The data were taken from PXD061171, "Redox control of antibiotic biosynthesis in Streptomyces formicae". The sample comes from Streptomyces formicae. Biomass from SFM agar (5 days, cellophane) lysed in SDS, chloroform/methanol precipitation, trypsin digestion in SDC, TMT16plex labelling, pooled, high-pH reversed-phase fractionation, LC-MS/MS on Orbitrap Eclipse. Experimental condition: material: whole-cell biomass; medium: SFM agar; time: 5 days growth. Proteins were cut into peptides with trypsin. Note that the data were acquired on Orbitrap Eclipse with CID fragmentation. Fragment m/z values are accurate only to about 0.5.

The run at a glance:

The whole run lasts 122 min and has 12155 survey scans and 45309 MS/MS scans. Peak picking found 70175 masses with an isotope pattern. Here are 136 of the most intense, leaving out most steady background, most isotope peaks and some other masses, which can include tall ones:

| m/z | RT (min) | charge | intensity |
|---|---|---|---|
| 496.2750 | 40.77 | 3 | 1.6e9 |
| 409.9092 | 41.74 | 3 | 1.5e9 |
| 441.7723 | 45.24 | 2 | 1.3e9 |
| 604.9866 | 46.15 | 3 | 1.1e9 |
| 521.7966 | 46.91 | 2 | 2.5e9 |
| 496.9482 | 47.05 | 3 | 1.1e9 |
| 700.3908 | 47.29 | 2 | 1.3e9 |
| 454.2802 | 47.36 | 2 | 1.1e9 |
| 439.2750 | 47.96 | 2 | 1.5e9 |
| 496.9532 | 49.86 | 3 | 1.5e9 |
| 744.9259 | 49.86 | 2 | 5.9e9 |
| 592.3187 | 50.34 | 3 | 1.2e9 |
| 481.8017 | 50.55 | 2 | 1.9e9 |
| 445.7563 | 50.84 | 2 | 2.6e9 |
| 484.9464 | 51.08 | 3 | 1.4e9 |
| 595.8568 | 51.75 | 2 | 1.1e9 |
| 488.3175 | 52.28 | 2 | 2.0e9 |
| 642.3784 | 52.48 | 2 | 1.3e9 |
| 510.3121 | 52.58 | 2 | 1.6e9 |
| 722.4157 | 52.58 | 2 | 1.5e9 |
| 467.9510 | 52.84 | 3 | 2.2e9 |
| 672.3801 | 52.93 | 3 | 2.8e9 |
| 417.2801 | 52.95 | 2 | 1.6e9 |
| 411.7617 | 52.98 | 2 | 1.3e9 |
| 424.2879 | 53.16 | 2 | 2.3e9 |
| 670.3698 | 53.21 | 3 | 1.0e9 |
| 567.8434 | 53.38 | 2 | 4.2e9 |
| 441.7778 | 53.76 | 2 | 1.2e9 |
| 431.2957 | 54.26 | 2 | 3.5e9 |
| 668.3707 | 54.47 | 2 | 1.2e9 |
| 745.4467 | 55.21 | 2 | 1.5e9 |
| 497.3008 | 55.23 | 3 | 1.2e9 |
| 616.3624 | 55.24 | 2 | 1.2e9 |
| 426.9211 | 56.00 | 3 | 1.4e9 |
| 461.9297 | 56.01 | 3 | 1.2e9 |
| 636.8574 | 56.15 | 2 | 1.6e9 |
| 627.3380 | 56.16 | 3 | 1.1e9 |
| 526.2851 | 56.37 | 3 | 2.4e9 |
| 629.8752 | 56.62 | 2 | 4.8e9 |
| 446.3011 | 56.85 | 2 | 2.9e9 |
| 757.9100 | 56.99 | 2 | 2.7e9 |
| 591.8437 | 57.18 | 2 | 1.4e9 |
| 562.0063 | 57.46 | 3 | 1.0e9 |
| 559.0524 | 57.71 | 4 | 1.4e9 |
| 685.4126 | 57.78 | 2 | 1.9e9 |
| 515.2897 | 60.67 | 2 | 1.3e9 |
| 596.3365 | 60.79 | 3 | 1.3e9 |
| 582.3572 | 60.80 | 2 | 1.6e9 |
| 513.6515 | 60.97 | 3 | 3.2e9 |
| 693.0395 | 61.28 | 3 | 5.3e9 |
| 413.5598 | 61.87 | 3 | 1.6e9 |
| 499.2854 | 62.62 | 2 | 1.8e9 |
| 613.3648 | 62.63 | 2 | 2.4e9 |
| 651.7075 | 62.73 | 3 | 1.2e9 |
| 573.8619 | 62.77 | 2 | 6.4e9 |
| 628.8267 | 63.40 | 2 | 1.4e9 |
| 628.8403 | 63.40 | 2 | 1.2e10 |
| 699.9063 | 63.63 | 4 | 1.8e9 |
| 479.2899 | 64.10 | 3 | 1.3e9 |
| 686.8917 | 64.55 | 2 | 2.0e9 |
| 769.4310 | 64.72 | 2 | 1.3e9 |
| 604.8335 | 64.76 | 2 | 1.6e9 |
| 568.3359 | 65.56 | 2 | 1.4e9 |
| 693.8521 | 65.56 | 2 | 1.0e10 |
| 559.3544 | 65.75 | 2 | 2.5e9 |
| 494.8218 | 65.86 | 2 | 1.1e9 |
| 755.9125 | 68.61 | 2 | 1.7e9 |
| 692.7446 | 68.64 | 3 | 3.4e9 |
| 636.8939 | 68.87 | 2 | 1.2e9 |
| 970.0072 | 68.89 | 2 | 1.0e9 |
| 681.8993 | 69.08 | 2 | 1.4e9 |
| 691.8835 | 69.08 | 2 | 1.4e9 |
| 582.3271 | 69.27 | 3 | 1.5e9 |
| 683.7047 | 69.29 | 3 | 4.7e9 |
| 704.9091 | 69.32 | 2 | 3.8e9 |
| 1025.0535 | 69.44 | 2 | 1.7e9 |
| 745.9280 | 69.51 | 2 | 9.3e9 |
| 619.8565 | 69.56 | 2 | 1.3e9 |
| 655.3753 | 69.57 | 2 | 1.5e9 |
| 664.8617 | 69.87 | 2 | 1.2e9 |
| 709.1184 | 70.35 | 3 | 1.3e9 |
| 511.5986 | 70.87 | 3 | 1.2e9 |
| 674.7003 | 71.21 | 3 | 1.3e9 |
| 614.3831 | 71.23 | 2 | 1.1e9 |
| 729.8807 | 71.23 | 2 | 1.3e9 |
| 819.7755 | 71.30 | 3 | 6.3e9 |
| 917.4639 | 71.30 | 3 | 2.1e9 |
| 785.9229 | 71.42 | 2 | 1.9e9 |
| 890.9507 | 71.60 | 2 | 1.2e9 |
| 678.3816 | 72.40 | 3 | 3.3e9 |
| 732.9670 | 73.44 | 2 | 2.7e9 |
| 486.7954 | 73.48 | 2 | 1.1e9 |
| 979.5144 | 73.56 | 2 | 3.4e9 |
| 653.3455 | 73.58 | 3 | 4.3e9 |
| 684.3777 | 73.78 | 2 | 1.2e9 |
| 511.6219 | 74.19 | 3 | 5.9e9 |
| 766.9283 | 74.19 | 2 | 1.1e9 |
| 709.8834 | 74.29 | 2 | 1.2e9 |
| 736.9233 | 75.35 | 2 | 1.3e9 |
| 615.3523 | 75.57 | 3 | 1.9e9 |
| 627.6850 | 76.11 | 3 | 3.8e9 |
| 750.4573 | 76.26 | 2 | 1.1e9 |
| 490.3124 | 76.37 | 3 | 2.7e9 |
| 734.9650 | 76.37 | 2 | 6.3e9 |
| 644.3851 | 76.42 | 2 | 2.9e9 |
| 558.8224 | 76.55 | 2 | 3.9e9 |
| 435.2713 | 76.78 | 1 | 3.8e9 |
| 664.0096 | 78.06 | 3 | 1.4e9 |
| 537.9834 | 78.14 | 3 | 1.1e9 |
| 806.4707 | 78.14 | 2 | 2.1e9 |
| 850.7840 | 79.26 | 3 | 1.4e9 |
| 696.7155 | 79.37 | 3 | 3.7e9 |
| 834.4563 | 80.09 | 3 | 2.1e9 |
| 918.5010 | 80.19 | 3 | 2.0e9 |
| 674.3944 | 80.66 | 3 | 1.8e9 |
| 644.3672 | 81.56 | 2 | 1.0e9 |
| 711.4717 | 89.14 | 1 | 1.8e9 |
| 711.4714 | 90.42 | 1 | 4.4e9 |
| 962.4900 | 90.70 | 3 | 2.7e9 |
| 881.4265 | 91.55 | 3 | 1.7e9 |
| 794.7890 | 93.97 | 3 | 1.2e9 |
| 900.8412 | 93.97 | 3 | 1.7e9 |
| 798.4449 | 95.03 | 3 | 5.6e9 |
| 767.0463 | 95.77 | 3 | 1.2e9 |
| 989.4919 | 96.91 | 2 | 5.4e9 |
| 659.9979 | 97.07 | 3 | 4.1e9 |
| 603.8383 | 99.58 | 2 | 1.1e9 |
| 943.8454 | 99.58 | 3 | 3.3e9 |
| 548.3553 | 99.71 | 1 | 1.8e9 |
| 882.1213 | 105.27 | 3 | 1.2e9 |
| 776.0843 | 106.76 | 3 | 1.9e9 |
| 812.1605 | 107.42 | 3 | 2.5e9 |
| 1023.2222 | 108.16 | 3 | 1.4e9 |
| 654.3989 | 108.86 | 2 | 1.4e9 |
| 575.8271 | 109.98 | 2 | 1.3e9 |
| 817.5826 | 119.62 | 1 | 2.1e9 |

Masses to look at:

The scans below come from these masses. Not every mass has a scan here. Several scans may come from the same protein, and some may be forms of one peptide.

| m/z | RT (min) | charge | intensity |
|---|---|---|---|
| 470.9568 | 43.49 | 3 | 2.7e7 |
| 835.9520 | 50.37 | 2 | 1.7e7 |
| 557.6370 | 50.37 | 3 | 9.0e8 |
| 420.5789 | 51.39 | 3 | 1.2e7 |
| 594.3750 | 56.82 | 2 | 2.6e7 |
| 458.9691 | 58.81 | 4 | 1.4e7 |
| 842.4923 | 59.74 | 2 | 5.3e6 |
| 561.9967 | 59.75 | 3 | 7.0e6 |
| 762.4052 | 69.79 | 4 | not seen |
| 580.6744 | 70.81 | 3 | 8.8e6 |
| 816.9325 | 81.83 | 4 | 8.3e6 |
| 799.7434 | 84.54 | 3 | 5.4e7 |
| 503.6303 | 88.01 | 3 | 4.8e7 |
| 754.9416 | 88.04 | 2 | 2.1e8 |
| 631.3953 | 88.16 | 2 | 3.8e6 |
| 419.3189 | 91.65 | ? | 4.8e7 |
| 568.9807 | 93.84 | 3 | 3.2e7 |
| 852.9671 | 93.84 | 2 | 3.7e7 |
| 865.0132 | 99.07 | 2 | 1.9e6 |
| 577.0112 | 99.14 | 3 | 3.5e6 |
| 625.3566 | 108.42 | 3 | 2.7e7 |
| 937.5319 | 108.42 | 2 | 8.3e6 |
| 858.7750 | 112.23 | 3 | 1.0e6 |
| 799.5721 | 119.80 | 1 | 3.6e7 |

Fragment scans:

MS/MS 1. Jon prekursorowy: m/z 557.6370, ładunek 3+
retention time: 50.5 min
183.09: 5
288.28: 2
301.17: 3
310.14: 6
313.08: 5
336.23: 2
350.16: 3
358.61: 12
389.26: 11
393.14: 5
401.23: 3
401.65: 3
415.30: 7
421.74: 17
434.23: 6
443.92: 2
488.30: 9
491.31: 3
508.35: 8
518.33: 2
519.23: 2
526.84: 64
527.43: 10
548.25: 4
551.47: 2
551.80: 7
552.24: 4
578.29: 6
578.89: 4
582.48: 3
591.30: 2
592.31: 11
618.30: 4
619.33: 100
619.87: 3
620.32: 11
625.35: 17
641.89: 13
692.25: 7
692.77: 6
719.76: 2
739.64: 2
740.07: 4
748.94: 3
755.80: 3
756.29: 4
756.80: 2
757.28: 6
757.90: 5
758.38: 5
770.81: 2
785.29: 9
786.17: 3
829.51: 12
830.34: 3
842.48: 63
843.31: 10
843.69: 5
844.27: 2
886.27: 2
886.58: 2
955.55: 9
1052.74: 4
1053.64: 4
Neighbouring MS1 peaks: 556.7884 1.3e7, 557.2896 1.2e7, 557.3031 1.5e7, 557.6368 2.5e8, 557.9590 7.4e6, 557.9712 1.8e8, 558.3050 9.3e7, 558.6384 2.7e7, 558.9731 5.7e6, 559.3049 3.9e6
Match: (+304.21)-EGQPIGC(+57.02)HVTLR
Confidence: 99%
From: Large ribosomal subunit protein uL5 (rplE, A0A291QEG3)
Matched peaks:
288.28	y2
358.61	b4 2+
389.26	y3
393.14	y6 2+
421.74	y7 2+
434.23	b1
443.92	b6 2+
488.30	y4
491.31	b2
526.84	y9 2+
592.31	b8 2+
619.33	b3 or y11 2+
625.35	y5
641.89	b9 2+
748.94	b11 2+
785.29	y6
786.17	y6 isotope
829.51	b5
830.34	b5 isotope
842.48	y7
843.31	y7 isotope
886.58	b6
955.55	y8

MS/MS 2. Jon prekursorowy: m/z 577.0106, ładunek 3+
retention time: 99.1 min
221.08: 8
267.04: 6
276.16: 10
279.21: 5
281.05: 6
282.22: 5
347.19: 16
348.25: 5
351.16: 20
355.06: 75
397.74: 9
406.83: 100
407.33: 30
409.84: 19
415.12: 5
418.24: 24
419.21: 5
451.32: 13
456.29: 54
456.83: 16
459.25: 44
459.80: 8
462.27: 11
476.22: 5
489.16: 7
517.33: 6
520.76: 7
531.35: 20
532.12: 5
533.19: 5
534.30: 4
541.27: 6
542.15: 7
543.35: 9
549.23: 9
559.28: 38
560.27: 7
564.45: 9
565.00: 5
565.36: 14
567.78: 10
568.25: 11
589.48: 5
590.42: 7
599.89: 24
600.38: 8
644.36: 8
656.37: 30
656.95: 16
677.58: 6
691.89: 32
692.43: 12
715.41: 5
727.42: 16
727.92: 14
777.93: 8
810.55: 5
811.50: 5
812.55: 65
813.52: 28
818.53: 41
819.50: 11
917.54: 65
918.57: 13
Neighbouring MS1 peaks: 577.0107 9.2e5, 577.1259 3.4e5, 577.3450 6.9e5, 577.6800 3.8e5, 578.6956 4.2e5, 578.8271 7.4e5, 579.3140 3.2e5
Match: (+304.21)-IGDLDVPALLAATR
Confidence: 99%
From: Salicylate hydroxylase (KY5_2781c, A0A291Q7W5)
Matched peaks:
276.16	y2
347.19	y3
397.74	y8-H2O 2+
406.83	y8 2+
409.84	b5 2+
418.24	y4
419.21	y4 isotope
456.29	y9 2+
459.25	b6 2+
531.35	y5
543.35	b8 2+
590.42	b3
599.89	b9 2+
644.36	y6
656.37	y13 2+ or b10 2+
691.89	b11 2+
715.41	y7
727.42	b12 2+
777.93	b13 2+
812.55	y8
813.52	y8 isotope
818.53	b5
819.50	b5 isotope
917.54	b6
918.57	b6 isotope

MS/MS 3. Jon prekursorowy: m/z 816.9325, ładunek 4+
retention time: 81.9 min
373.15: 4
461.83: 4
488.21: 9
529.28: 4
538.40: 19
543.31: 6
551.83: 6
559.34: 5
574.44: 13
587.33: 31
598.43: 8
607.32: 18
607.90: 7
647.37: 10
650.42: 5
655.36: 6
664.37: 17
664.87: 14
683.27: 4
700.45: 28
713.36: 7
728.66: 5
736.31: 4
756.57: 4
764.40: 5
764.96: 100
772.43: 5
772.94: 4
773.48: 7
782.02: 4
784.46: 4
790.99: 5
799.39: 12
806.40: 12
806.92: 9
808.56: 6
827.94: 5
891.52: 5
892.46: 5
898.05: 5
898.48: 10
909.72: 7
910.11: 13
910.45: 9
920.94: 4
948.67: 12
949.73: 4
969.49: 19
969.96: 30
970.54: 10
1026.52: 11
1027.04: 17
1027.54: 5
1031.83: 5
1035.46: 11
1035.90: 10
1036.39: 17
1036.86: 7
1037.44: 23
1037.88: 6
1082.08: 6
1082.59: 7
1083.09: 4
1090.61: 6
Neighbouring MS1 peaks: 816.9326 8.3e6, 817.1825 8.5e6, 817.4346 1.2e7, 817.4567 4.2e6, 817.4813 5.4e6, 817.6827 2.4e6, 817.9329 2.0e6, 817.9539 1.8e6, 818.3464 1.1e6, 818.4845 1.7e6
Match: (+304.21)-GVLPGYGHQNPNDWGLGFEIRDSK(+304.21)
Confidence: 99%
From: Beta-lactamase class C penicillin binding protein (KY5_2462, A0A291Q6R9)
Matched peaks:
538.40	y2
574.44	b3
607.32	b9 2+
664.37	b10 2+
700.45	a5
728.66	b5
806.40	y11 2+
891.52	b6
910.11	b22 3+
948.67	b7
949.73	b7 isotope
969.96	y14 2+
1026.52	y15 2+
1090.61	y16 2+

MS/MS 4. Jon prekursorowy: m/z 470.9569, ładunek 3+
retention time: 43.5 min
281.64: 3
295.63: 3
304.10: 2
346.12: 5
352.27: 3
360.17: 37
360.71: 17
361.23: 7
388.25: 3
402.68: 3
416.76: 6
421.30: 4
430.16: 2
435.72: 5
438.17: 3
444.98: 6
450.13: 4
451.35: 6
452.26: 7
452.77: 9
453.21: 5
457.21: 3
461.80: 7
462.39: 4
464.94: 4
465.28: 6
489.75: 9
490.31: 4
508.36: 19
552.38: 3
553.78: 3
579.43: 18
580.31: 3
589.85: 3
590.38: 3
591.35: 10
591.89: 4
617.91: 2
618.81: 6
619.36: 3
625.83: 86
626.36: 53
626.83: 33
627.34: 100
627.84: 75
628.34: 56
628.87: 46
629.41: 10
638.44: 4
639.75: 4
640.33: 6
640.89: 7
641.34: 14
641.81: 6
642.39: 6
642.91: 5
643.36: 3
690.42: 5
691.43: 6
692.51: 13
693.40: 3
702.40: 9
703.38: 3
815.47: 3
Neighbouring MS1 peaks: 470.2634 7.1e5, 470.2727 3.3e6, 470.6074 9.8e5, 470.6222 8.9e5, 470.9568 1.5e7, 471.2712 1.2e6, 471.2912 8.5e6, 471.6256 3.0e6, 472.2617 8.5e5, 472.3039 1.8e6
Match: (+304.21)-REEIAGK(+304.21)
Confidence: 85%
Competing matches: other (15%)
From: Large ribosomal subunit protein uL5 (rplE, A0A291QEG3)
Matched peaks:
360.17	b3 2+
451.35	y1
508.36	y2
579.43	y3
580.31	y3 isotope
590.38	b2
691.43	a3
692.51	y4
693.40	y4 isotope
702.40	b3-NH3
703.38	b3-NH3 isotope

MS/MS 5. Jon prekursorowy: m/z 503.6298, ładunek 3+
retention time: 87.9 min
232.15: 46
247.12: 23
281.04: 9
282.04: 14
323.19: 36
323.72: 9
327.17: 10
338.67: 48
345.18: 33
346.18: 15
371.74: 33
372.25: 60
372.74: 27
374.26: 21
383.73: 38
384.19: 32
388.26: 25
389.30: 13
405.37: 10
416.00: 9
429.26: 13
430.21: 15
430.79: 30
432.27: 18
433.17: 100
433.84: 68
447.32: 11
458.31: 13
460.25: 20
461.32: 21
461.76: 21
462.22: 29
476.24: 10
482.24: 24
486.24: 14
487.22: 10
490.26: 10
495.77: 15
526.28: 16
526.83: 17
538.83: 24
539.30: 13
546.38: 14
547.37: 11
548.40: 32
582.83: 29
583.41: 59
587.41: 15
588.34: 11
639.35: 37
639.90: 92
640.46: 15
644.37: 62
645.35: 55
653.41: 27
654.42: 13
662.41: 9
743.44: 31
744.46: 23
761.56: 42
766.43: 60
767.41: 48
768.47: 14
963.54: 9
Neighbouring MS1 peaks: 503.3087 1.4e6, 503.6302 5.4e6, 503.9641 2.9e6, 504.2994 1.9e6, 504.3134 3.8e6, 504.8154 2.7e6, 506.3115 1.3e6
Match: (+304.21)-NAYIVGELLGR
Confidence: 99%
From: L-lysine N6-monooxygenase MbtG (KY5_2922, A0A291Q817)
Matched peaks:
232.15	y2
323.19	y6 2+
327.17	y3-H2O or b3 2+
345.18	y3
372.25	y7 2+
429.26	y8 2+
433.17	b5 2+
458.31	y4
461.76	b6 2+
490.26	b2
526.28	b7 2+
582.83	b8 2+
587.41	y5
639.35	b9 2+
644.37	y6
653.41	b3
654.42	b3 isotope
743.44	y7
766.43	b4

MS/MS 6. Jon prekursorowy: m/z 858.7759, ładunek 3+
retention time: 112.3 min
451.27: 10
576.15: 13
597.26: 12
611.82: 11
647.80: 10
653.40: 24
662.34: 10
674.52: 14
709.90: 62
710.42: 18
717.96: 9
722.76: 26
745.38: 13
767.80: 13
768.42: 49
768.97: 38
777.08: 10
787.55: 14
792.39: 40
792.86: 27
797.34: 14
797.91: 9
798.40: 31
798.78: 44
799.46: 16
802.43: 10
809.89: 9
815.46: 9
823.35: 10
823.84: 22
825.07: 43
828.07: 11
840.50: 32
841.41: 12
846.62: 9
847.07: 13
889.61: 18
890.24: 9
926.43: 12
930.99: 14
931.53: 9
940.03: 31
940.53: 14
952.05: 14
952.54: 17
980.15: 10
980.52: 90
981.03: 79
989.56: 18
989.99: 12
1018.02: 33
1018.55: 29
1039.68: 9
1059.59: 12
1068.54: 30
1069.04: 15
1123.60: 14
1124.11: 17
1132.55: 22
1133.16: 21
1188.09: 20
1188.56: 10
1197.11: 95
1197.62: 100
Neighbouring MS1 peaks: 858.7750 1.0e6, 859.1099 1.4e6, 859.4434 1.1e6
Match: (+304.21)-AAQVGC(+57.02)M(+15.99)LATLVIETVGTQEY
Confidence: 90%
From: Putative Adenosine kinase (KY5_2143c, A0A291Q602)
Matched peaks:
597.26	y5
662.34	b10 2+
674.52	b4
709.90	b11-H2O 2+
768.42	b12 2+
797.34	y7
825.07	b13 2+
889.61	b14 2+
926.43	y8
940.03	b15 2+
980.52	b16-H2O 2+
989.56	b16 2+
1018.02	b17 2+
1039.68	y9
1068.54	b18 2+
1123.60	b19-H2O 2+ or a8
1132.55	b19 2+
1197.62	b20 2+

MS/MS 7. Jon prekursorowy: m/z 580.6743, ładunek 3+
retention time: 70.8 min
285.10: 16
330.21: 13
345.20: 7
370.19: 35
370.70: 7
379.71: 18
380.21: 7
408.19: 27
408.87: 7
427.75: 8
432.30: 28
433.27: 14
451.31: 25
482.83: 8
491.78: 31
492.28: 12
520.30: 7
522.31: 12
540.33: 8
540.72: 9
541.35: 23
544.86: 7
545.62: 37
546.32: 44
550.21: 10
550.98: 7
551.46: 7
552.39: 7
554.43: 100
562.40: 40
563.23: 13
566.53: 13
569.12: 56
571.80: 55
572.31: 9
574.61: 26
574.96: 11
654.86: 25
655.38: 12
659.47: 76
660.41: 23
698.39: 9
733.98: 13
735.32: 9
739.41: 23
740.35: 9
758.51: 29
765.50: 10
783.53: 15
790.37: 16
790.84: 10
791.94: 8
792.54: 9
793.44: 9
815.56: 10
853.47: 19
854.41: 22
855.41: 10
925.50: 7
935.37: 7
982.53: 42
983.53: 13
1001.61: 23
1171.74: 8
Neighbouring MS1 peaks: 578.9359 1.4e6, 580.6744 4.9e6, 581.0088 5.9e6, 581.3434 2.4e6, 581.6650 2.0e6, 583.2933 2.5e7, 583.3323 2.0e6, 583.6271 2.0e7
Match: (+304.21)-VAALVGADGLHSAVR
Confidence: 99%
From: Salicylate hydroxylase (KY5_2781c, A0A291Q7W5)
Matched peaks:
345.20	y3
370.19	y7 2+
427.75	y8 2+
432.30	y4
482.83	y10-H2O 2+
491.78	y10 2+
541.35	y11 2+
546.32	b3
552.39	y5-NH3
569.12	y5
574.96	precursor-H2O 3+
654.86	b11 2+
659.47	b4
660.41	b4 isotope
698.39	b12 2+
733.98	b13 2+
739.41	y7
740.35	y7 isotope
758.51	b5
783.53	b14 2+
815.56	b6
854.41	y8
855.41	y8 isotope
925.50	y9
982.53	y10
983.53	y10 isotope
1001.61	b8
1171.74	b10

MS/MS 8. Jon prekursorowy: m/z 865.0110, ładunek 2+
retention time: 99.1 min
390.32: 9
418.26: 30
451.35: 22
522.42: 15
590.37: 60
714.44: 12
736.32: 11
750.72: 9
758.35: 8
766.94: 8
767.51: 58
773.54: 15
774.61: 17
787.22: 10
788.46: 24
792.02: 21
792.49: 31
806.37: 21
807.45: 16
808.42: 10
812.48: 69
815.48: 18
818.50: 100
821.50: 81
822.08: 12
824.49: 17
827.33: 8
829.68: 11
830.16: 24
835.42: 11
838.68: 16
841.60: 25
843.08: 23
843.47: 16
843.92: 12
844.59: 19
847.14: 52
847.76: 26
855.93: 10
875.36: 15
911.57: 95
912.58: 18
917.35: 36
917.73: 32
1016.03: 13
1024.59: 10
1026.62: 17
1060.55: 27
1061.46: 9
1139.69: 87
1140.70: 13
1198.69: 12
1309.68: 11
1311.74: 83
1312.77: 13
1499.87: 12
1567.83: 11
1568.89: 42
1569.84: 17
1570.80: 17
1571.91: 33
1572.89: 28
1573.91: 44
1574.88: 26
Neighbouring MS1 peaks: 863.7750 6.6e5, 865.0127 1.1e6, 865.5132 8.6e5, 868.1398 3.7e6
Same neutral mass as scan 2, in a different charge state and at about the same time. The peaks in common include scan 2's b3, b5, b6 and y8.
Match: (+304.21)-IGDLDVPALLAATR
Confidence: 99%
From: Salicylate hydroxylase (KY5_2781c, A0A291Q7W5)
Matched peaks:
390.32	a1
418.26	y4 or b1
590.37	b3
812.48	y8
818.50	b5
855.93	precursor-H2O 2+
911.57	y9
912.58	y9 isotope
917.35	b6
1026.62	y10
1139.69	y11
1140.70	y11 isotope
1198.69	b9
1311.74	y13
1312.77	y13 isotope

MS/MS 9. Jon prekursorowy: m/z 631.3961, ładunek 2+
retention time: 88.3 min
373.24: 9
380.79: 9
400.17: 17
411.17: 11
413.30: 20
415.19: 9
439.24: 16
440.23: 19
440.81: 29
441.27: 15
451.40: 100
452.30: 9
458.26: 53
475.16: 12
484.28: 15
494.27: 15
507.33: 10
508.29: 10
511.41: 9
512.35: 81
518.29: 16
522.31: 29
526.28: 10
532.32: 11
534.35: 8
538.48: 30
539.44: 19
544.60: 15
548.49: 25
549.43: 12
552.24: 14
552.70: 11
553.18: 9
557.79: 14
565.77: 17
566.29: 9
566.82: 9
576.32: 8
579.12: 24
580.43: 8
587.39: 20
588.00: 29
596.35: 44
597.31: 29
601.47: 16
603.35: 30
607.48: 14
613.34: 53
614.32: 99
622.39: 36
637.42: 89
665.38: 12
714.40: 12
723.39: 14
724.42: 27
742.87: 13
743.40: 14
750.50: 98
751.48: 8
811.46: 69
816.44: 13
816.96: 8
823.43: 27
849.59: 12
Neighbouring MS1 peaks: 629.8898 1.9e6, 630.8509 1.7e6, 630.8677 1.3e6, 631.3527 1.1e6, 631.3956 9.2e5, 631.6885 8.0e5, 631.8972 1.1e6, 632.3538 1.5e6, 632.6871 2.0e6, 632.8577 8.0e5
Match: no reliable match

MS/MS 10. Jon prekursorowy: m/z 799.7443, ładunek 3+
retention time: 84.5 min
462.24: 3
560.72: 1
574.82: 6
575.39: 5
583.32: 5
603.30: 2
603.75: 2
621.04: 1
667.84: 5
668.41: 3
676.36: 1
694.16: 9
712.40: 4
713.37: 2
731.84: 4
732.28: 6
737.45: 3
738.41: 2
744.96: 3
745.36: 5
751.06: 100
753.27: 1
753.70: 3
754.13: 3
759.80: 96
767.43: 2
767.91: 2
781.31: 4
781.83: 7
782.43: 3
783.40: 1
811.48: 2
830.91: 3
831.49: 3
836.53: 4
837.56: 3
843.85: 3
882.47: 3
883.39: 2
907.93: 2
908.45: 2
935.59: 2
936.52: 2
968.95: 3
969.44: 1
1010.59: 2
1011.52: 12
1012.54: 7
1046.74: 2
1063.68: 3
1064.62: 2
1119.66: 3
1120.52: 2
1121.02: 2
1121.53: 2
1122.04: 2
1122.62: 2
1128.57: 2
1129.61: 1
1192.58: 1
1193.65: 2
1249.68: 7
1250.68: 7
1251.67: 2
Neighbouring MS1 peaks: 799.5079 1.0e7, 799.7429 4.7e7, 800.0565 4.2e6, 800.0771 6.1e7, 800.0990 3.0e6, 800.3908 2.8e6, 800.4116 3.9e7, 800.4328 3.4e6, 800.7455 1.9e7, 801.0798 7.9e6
Match: unidentified

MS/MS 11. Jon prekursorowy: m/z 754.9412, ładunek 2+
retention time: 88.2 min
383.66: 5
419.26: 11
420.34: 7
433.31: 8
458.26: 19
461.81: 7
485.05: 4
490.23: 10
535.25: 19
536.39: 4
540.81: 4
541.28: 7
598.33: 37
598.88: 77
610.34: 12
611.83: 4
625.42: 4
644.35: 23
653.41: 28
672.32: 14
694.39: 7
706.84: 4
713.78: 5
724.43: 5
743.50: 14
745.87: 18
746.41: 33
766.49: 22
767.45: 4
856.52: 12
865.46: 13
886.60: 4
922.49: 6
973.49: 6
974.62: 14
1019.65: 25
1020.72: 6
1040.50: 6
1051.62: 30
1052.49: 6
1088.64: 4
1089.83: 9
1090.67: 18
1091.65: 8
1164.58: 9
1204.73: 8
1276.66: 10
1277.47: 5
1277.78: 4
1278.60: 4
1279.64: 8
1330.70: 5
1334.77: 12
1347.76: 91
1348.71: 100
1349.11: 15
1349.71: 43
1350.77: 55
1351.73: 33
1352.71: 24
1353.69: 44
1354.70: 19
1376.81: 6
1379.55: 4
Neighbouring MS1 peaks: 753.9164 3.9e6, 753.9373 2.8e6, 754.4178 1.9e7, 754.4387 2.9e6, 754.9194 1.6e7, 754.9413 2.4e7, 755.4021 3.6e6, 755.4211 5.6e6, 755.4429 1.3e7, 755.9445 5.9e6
Same neutral mass as scan 5, at another charge and at about the same time. Recurring here: that scan's b2, b3, b4, y4, y6 and y7.
Match: (+304.21)-NAYIVGELLGR
Confidence: 99%
From: L-lysine N6-monooxygenase MbtG (KY5_2922, A0A291Q817)
Matched peaks:
419.26	b1
458.26	y4
490.23	b2
625.42	a3
644.35	y6
653.41	b3
743.50	y7
746.41	precursor-H2O 2+
766.49	b4
767.45	b4 isotope
856.52	y8
865.46	b5
922.49	b6
1019.65	y9
1020.72	y9 isotope
1051.62	b7
1052.49	b7 isotope
1090.67	y10
1091.65	y10 isotope
1164.58	b8
1277.78	b9
1334.77	b10

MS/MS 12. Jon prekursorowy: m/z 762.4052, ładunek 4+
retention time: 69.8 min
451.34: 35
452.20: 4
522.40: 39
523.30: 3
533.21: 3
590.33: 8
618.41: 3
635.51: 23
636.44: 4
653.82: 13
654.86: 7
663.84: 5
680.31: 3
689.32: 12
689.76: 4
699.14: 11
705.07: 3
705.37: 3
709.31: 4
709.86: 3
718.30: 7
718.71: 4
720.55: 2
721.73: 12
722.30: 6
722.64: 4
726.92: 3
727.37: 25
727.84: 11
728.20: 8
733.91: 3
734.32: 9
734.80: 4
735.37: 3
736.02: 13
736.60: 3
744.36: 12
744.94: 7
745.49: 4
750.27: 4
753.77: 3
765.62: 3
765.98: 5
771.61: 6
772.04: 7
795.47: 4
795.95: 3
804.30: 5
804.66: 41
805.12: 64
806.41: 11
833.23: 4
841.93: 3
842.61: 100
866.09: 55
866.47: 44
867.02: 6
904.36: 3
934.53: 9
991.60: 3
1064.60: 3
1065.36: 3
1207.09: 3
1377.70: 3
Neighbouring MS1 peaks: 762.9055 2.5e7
Match: (+304.21)-AVHVEDDDLHGTDVM(+15.99)GTSLVLAK(+304.21)
Confidence: 90%
From: Electron transfer flavoprotein subunit beta (KY5_0897c, A0A291Q352)
Matched peaks:
451.34	y1
452.20	y1 isotope
522.40	y2
523.30	y2 isotope
618.41	y3-NH3
635.51	y3
636.44	y3 isotope
653.82	y16-H2O 3+
699.14	b17-H2O 3+
727.37	y11 2+
734.32	b18 3+ or y4
805.12	b20 3+
806.41	y13 2+
842.61	b21 3+
866.47	b22 3+
934.53	y6

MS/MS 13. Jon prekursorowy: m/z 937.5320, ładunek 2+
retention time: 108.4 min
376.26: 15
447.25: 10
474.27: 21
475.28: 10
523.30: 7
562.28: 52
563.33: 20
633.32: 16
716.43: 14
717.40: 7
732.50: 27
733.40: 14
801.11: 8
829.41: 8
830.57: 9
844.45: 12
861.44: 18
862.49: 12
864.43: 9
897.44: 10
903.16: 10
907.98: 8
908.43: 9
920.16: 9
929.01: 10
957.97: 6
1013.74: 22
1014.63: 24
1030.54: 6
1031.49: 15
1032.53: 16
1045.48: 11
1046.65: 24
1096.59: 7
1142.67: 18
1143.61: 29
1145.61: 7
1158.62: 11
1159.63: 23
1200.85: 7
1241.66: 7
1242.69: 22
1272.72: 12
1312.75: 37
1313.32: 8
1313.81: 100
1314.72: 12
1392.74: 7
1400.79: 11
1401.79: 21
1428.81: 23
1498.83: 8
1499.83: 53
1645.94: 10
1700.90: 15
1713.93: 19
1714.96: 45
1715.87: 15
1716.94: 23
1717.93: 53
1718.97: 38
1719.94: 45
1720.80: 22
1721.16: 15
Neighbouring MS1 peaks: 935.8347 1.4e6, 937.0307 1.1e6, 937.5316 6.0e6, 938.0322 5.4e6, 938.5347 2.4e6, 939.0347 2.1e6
Match: (+304.21)-AADAVEALIIEGLER
Confidence: 99%
From: Peptidyl-tRNA hydrolase (pth, A0A291QA45)
Matched peaks:
376.26	b1
447.25	b2
474.27	y4
562.28	b3
563.33	b3 isotope
633.32	b4
716.43	y6
717.40	y6 isotope
732.50	b5
733.40	b5 isotope
829.41	y7
844.45	b6-NH3
861.44	b6
862.49	b6 isotope
1013.74	y9
1045.48	b8
1142.67	y10
1158.62	b9
1241.66	y11
1312.75	y12
1400.79	b11
1498.83	y14

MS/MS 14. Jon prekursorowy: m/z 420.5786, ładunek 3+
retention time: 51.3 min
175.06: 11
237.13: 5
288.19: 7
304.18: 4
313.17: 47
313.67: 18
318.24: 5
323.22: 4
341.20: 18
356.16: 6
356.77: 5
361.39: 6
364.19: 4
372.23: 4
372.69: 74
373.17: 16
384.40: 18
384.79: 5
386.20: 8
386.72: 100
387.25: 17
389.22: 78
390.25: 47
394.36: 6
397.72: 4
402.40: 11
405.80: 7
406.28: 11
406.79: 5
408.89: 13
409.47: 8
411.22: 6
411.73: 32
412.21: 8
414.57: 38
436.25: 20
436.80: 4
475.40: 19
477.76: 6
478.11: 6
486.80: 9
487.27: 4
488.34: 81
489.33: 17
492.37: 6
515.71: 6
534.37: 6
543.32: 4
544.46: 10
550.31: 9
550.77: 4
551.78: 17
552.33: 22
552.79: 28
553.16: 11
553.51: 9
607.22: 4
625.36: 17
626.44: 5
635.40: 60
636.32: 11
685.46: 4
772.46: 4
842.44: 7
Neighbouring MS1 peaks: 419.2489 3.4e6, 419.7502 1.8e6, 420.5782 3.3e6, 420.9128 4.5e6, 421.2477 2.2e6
Against scan 1, this peptide measures about 411.18 Da lighter. Recurring here: that scan's y2, y3, y4, y5 and y7. Moved by the same mass, divided by the ion's charge: scan 1's b6 to 475.40 (b2 here), b8 2+ to 386.72 (b4 2+ here), b9 2+ to 436.25 (b5 2+ here), b11 2+ to 543.32 (b7 2+ here).
Match: (+304.21)-IGC(+57.02)HVTLR
Confidence: 99%
From: Large ribosomal subunit protein uL5 (rplE, A0A291QEG3)
Matched peaks:
175.06	y1
288.19	y2
313.17	y5 2+
372.23	y3-NH3
384.40	y6-H2O 2+
386.72	b4 2+
389.22	y3
414.57	precursor-H2O 3+
436.25	b5 2+
475.40	b2
486.80	b6 2+
488.34	y4
489.33	y4 isotope
543.32	b7 2+
625.36	y5
626.44	y5 isotope
635.40	b3
636.32	b3 isotope
772.46	b4
842.44	y7

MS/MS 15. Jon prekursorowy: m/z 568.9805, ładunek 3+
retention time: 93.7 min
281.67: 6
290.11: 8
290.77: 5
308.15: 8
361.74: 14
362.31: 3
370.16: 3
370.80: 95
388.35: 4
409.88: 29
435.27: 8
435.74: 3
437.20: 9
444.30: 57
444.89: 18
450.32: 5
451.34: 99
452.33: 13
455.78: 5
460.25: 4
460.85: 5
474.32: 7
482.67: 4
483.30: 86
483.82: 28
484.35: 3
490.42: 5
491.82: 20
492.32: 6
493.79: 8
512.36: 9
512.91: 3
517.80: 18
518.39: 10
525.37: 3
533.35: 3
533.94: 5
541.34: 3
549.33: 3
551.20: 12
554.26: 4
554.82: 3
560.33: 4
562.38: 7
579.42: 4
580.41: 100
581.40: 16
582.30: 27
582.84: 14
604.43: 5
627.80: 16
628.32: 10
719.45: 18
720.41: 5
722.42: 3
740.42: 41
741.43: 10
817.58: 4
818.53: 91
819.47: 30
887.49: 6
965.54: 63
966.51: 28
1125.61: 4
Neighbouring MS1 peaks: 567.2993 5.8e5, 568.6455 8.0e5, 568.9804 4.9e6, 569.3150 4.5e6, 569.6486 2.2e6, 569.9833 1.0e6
Match: (+304.21)-WIDVFC(+57.02)EK(+304.21)
Confidence: 99%
From: Imidazolonepropionase (hutI, A0A291Q9W4)
Matched peaks:
290.77	y2 2+
370.80	y3 2+
409.88	b4 2+
435.27	y4-H2O 2+
444.30	y4 2+
451.34	y1
452.33	y1 isotope
474.32	b5-H2O 2+
483.30	b5 2+
493.79	y5 2+
551.20	y6 2+
562.38	y2-H2O
580.41	y2
581.40	y2 isotope
604.43	b2
627.80	b7 2+
719.45	b3
720.41	b3 isotope
722.42	y3-H2O
740.42	y3
741.43	y3 isotope
818.53	b4
819.47	b4 isotope
887.49	y4
965.54	b5
966.51	b5 isotope
1125.61	b6

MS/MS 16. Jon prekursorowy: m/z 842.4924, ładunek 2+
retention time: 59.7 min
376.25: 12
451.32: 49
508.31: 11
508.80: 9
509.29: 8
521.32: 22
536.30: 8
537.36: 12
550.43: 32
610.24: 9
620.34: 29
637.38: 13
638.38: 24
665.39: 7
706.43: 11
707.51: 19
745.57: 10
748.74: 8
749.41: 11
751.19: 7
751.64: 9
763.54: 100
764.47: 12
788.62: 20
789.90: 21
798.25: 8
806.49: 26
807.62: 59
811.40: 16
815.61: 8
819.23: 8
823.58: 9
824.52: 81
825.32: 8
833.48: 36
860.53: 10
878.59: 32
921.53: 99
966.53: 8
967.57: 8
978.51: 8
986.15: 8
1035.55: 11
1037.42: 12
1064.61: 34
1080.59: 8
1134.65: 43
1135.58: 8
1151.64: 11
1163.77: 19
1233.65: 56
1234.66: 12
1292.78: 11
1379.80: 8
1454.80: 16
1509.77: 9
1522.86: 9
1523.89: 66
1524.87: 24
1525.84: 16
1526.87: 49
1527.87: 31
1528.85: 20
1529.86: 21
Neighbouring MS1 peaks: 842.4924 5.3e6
Match: (+304.21)-SEVSVDGGVVK(+304.21)
Confidence: 99%
From: Electron transfer flavoprotein subunit beta (KY5_0897c, A0A291Q352)
Matched peaks:
451.32	y1
521.32	b2
550.43	y2
620.34	b3
706.43	y4
707.51	b4
745.57	y5-H2O
763.54	y5
764.47	y5 isotope
806.49	b5
833.48	precursor-H2O 2+
860.53	y6-H2O
878.59	y6
921.53	b6
978.51	b7
1035.55	b8
1064.61	y8
1134.65	b9
1135.58	b9 isotope
1163.77	y9
1233.65	b10
1234.66	b10 isotope
1292.78	y10

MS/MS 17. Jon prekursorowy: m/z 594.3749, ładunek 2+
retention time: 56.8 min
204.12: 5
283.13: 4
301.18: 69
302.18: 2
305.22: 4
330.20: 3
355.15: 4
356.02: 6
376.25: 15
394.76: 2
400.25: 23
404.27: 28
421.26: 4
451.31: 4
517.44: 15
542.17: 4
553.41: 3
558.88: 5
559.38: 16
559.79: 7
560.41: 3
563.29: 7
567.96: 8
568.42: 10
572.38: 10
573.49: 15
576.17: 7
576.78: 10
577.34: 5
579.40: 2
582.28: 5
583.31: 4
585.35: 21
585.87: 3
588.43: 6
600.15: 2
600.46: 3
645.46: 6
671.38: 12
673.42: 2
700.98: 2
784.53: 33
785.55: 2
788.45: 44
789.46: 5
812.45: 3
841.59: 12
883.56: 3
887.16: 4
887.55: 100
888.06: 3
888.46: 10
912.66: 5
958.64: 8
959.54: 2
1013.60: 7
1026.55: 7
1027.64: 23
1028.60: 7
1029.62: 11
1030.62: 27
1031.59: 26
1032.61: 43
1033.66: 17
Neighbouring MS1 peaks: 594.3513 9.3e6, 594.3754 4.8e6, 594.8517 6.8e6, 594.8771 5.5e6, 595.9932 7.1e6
Match: (+304.21)-VIAGPVATR
Confidence: 99%
From: CAIB/BAIF family protein (KY5_1733, A0A291Q4T8)
Matched peaks:
330.20	y3-NH3
376.25	a1
404.27	b1
517.44	b2
582.28	y6-H2O
585.35	precursor-H2O 2+
588.43	b3
600.46	y6
645.46	b4
671.38	y7
784.53	y8
785.55	y8 isotope
841.59	b6
912.66	b7
1013.60	b8

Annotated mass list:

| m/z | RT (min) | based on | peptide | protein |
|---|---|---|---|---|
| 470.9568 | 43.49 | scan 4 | (+304.21)-REEIAGK(+304.21) | rplE |
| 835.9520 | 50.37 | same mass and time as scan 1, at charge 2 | (+304.21)-EGQPIGC(+57.02)HVTLR | rplE |
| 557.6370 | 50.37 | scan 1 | (+304.21)-EGQPIGC(+57.02)HVTLR | rplE |
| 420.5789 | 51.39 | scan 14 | (+304.21)-IGC(+57.02)HVTLR | rplE |
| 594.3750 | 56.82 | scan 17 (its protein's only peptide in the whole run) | (+304.21)-VIAGPVATR | CAIB/BAIF family protein (A0A291Q4T8) (rests on one peptide) |
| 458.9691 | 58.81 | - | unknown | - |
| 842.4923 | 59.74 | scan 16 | (+304.21)-SEVSVDGGVVK(+304.21) | Electron transfer flavoprotein subunit beta (A0A291Q352) |
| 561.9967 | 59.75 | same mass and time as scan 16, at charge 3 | (+304.21)-SEVSVDGGVVK(+304.21) | Electron transfer flavoprotein subunit beta (A0A291Q352) |
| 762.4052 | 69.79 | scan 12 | (+304.21)-AVHVEDDDLHGTDVM(+15.99)GTSLVLAK(+304.21) | Electron transfer flavoprotein subunit beta (A0A291Q352) |
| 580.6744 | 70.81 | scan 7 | (+304.21)-VAALVGADGLHSAVR | Salicylate hydroxylase (A0A291Q7W5) |
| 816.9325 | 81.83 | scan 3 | (+304.21)-GVLPGYGHQNPNDWGLGFEIRDSK(+304.21) | Beta-lactamase class C penicillin binding protein (A0A291Q6R9) |
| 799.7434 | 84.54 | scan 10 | unknown | - |
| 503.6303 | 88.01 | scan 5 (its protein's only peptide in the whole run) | (+304.21)-NAYIVGELLGR | L-lysine N6-monooxygenase MbtG (A0A291Q817) (rests on one peptide) |
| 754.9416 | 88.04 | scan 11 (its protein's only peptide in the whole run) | (+304.21)-NAYIVGELLGR | L-lysine N6-monooxygenase MbtG (A0A291Q817) (rests on one peptide) |
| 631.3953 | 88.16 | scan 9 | unknown | - |
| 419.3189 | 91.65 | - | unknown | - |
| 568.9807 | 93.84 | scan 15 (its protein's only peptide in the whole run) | (+304.21)-WIDVFC(+57.02)EK(+304.21) | hutI (rests on one peptide) |
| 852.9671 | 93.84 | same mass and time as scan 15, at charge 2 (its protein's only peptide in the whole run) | (+304.21)-WIDVFC(+57.02)EK(+304.21) | hutI (rests on one peptide) |
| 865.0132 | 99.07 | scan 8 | (+304.21)-IGDLDVPALLAATR | Salicylate hydroxylase (A0A291Q7W5) |
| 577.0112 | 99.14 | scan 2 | (+304.21)-IGDLDVPALLAATR | Salicylate hydroxylase (A0A291Q7W5) |
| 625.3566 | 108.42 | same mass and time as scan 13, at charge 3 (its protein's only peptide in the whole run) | (+304.21)-AADAVEALIIEGLER | pth (rests on one peptide) |
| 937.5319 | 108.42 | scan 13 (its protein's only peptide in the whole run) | (+304.21)-AADAVEALIIEGLER | pth (rests on one peptide) |
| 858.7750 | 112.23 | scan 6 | (+304.21)-AAQVGC(+57.02)M(+15.99)LATLVIETVGTQEY | Putative Adenosine kinase (A0A291Q602) |
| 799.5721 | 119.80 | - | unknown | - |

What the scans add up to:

- Scans 1, 4 and 14: 3 peptides of Large ribosomal subunit protein uL5 (rplE, A0A291QEG3). These scans cover residues 14-20 and 86-97 of its 185 residues.
- Scans 2, 7 and 8: 2 peptides of Salicylate hydroxylase (KY5_2781c, A0A291Q7W5). These scans cover residues 156-170 and 271-284 of its 425 residues.
- Scans 12 and 16: 2 peptides of Electron transfer flavoprotein subunit beta (KY5_0897c, A0A291Q352). These scans cover residues 84-106 and 147-157 of its 261 residues.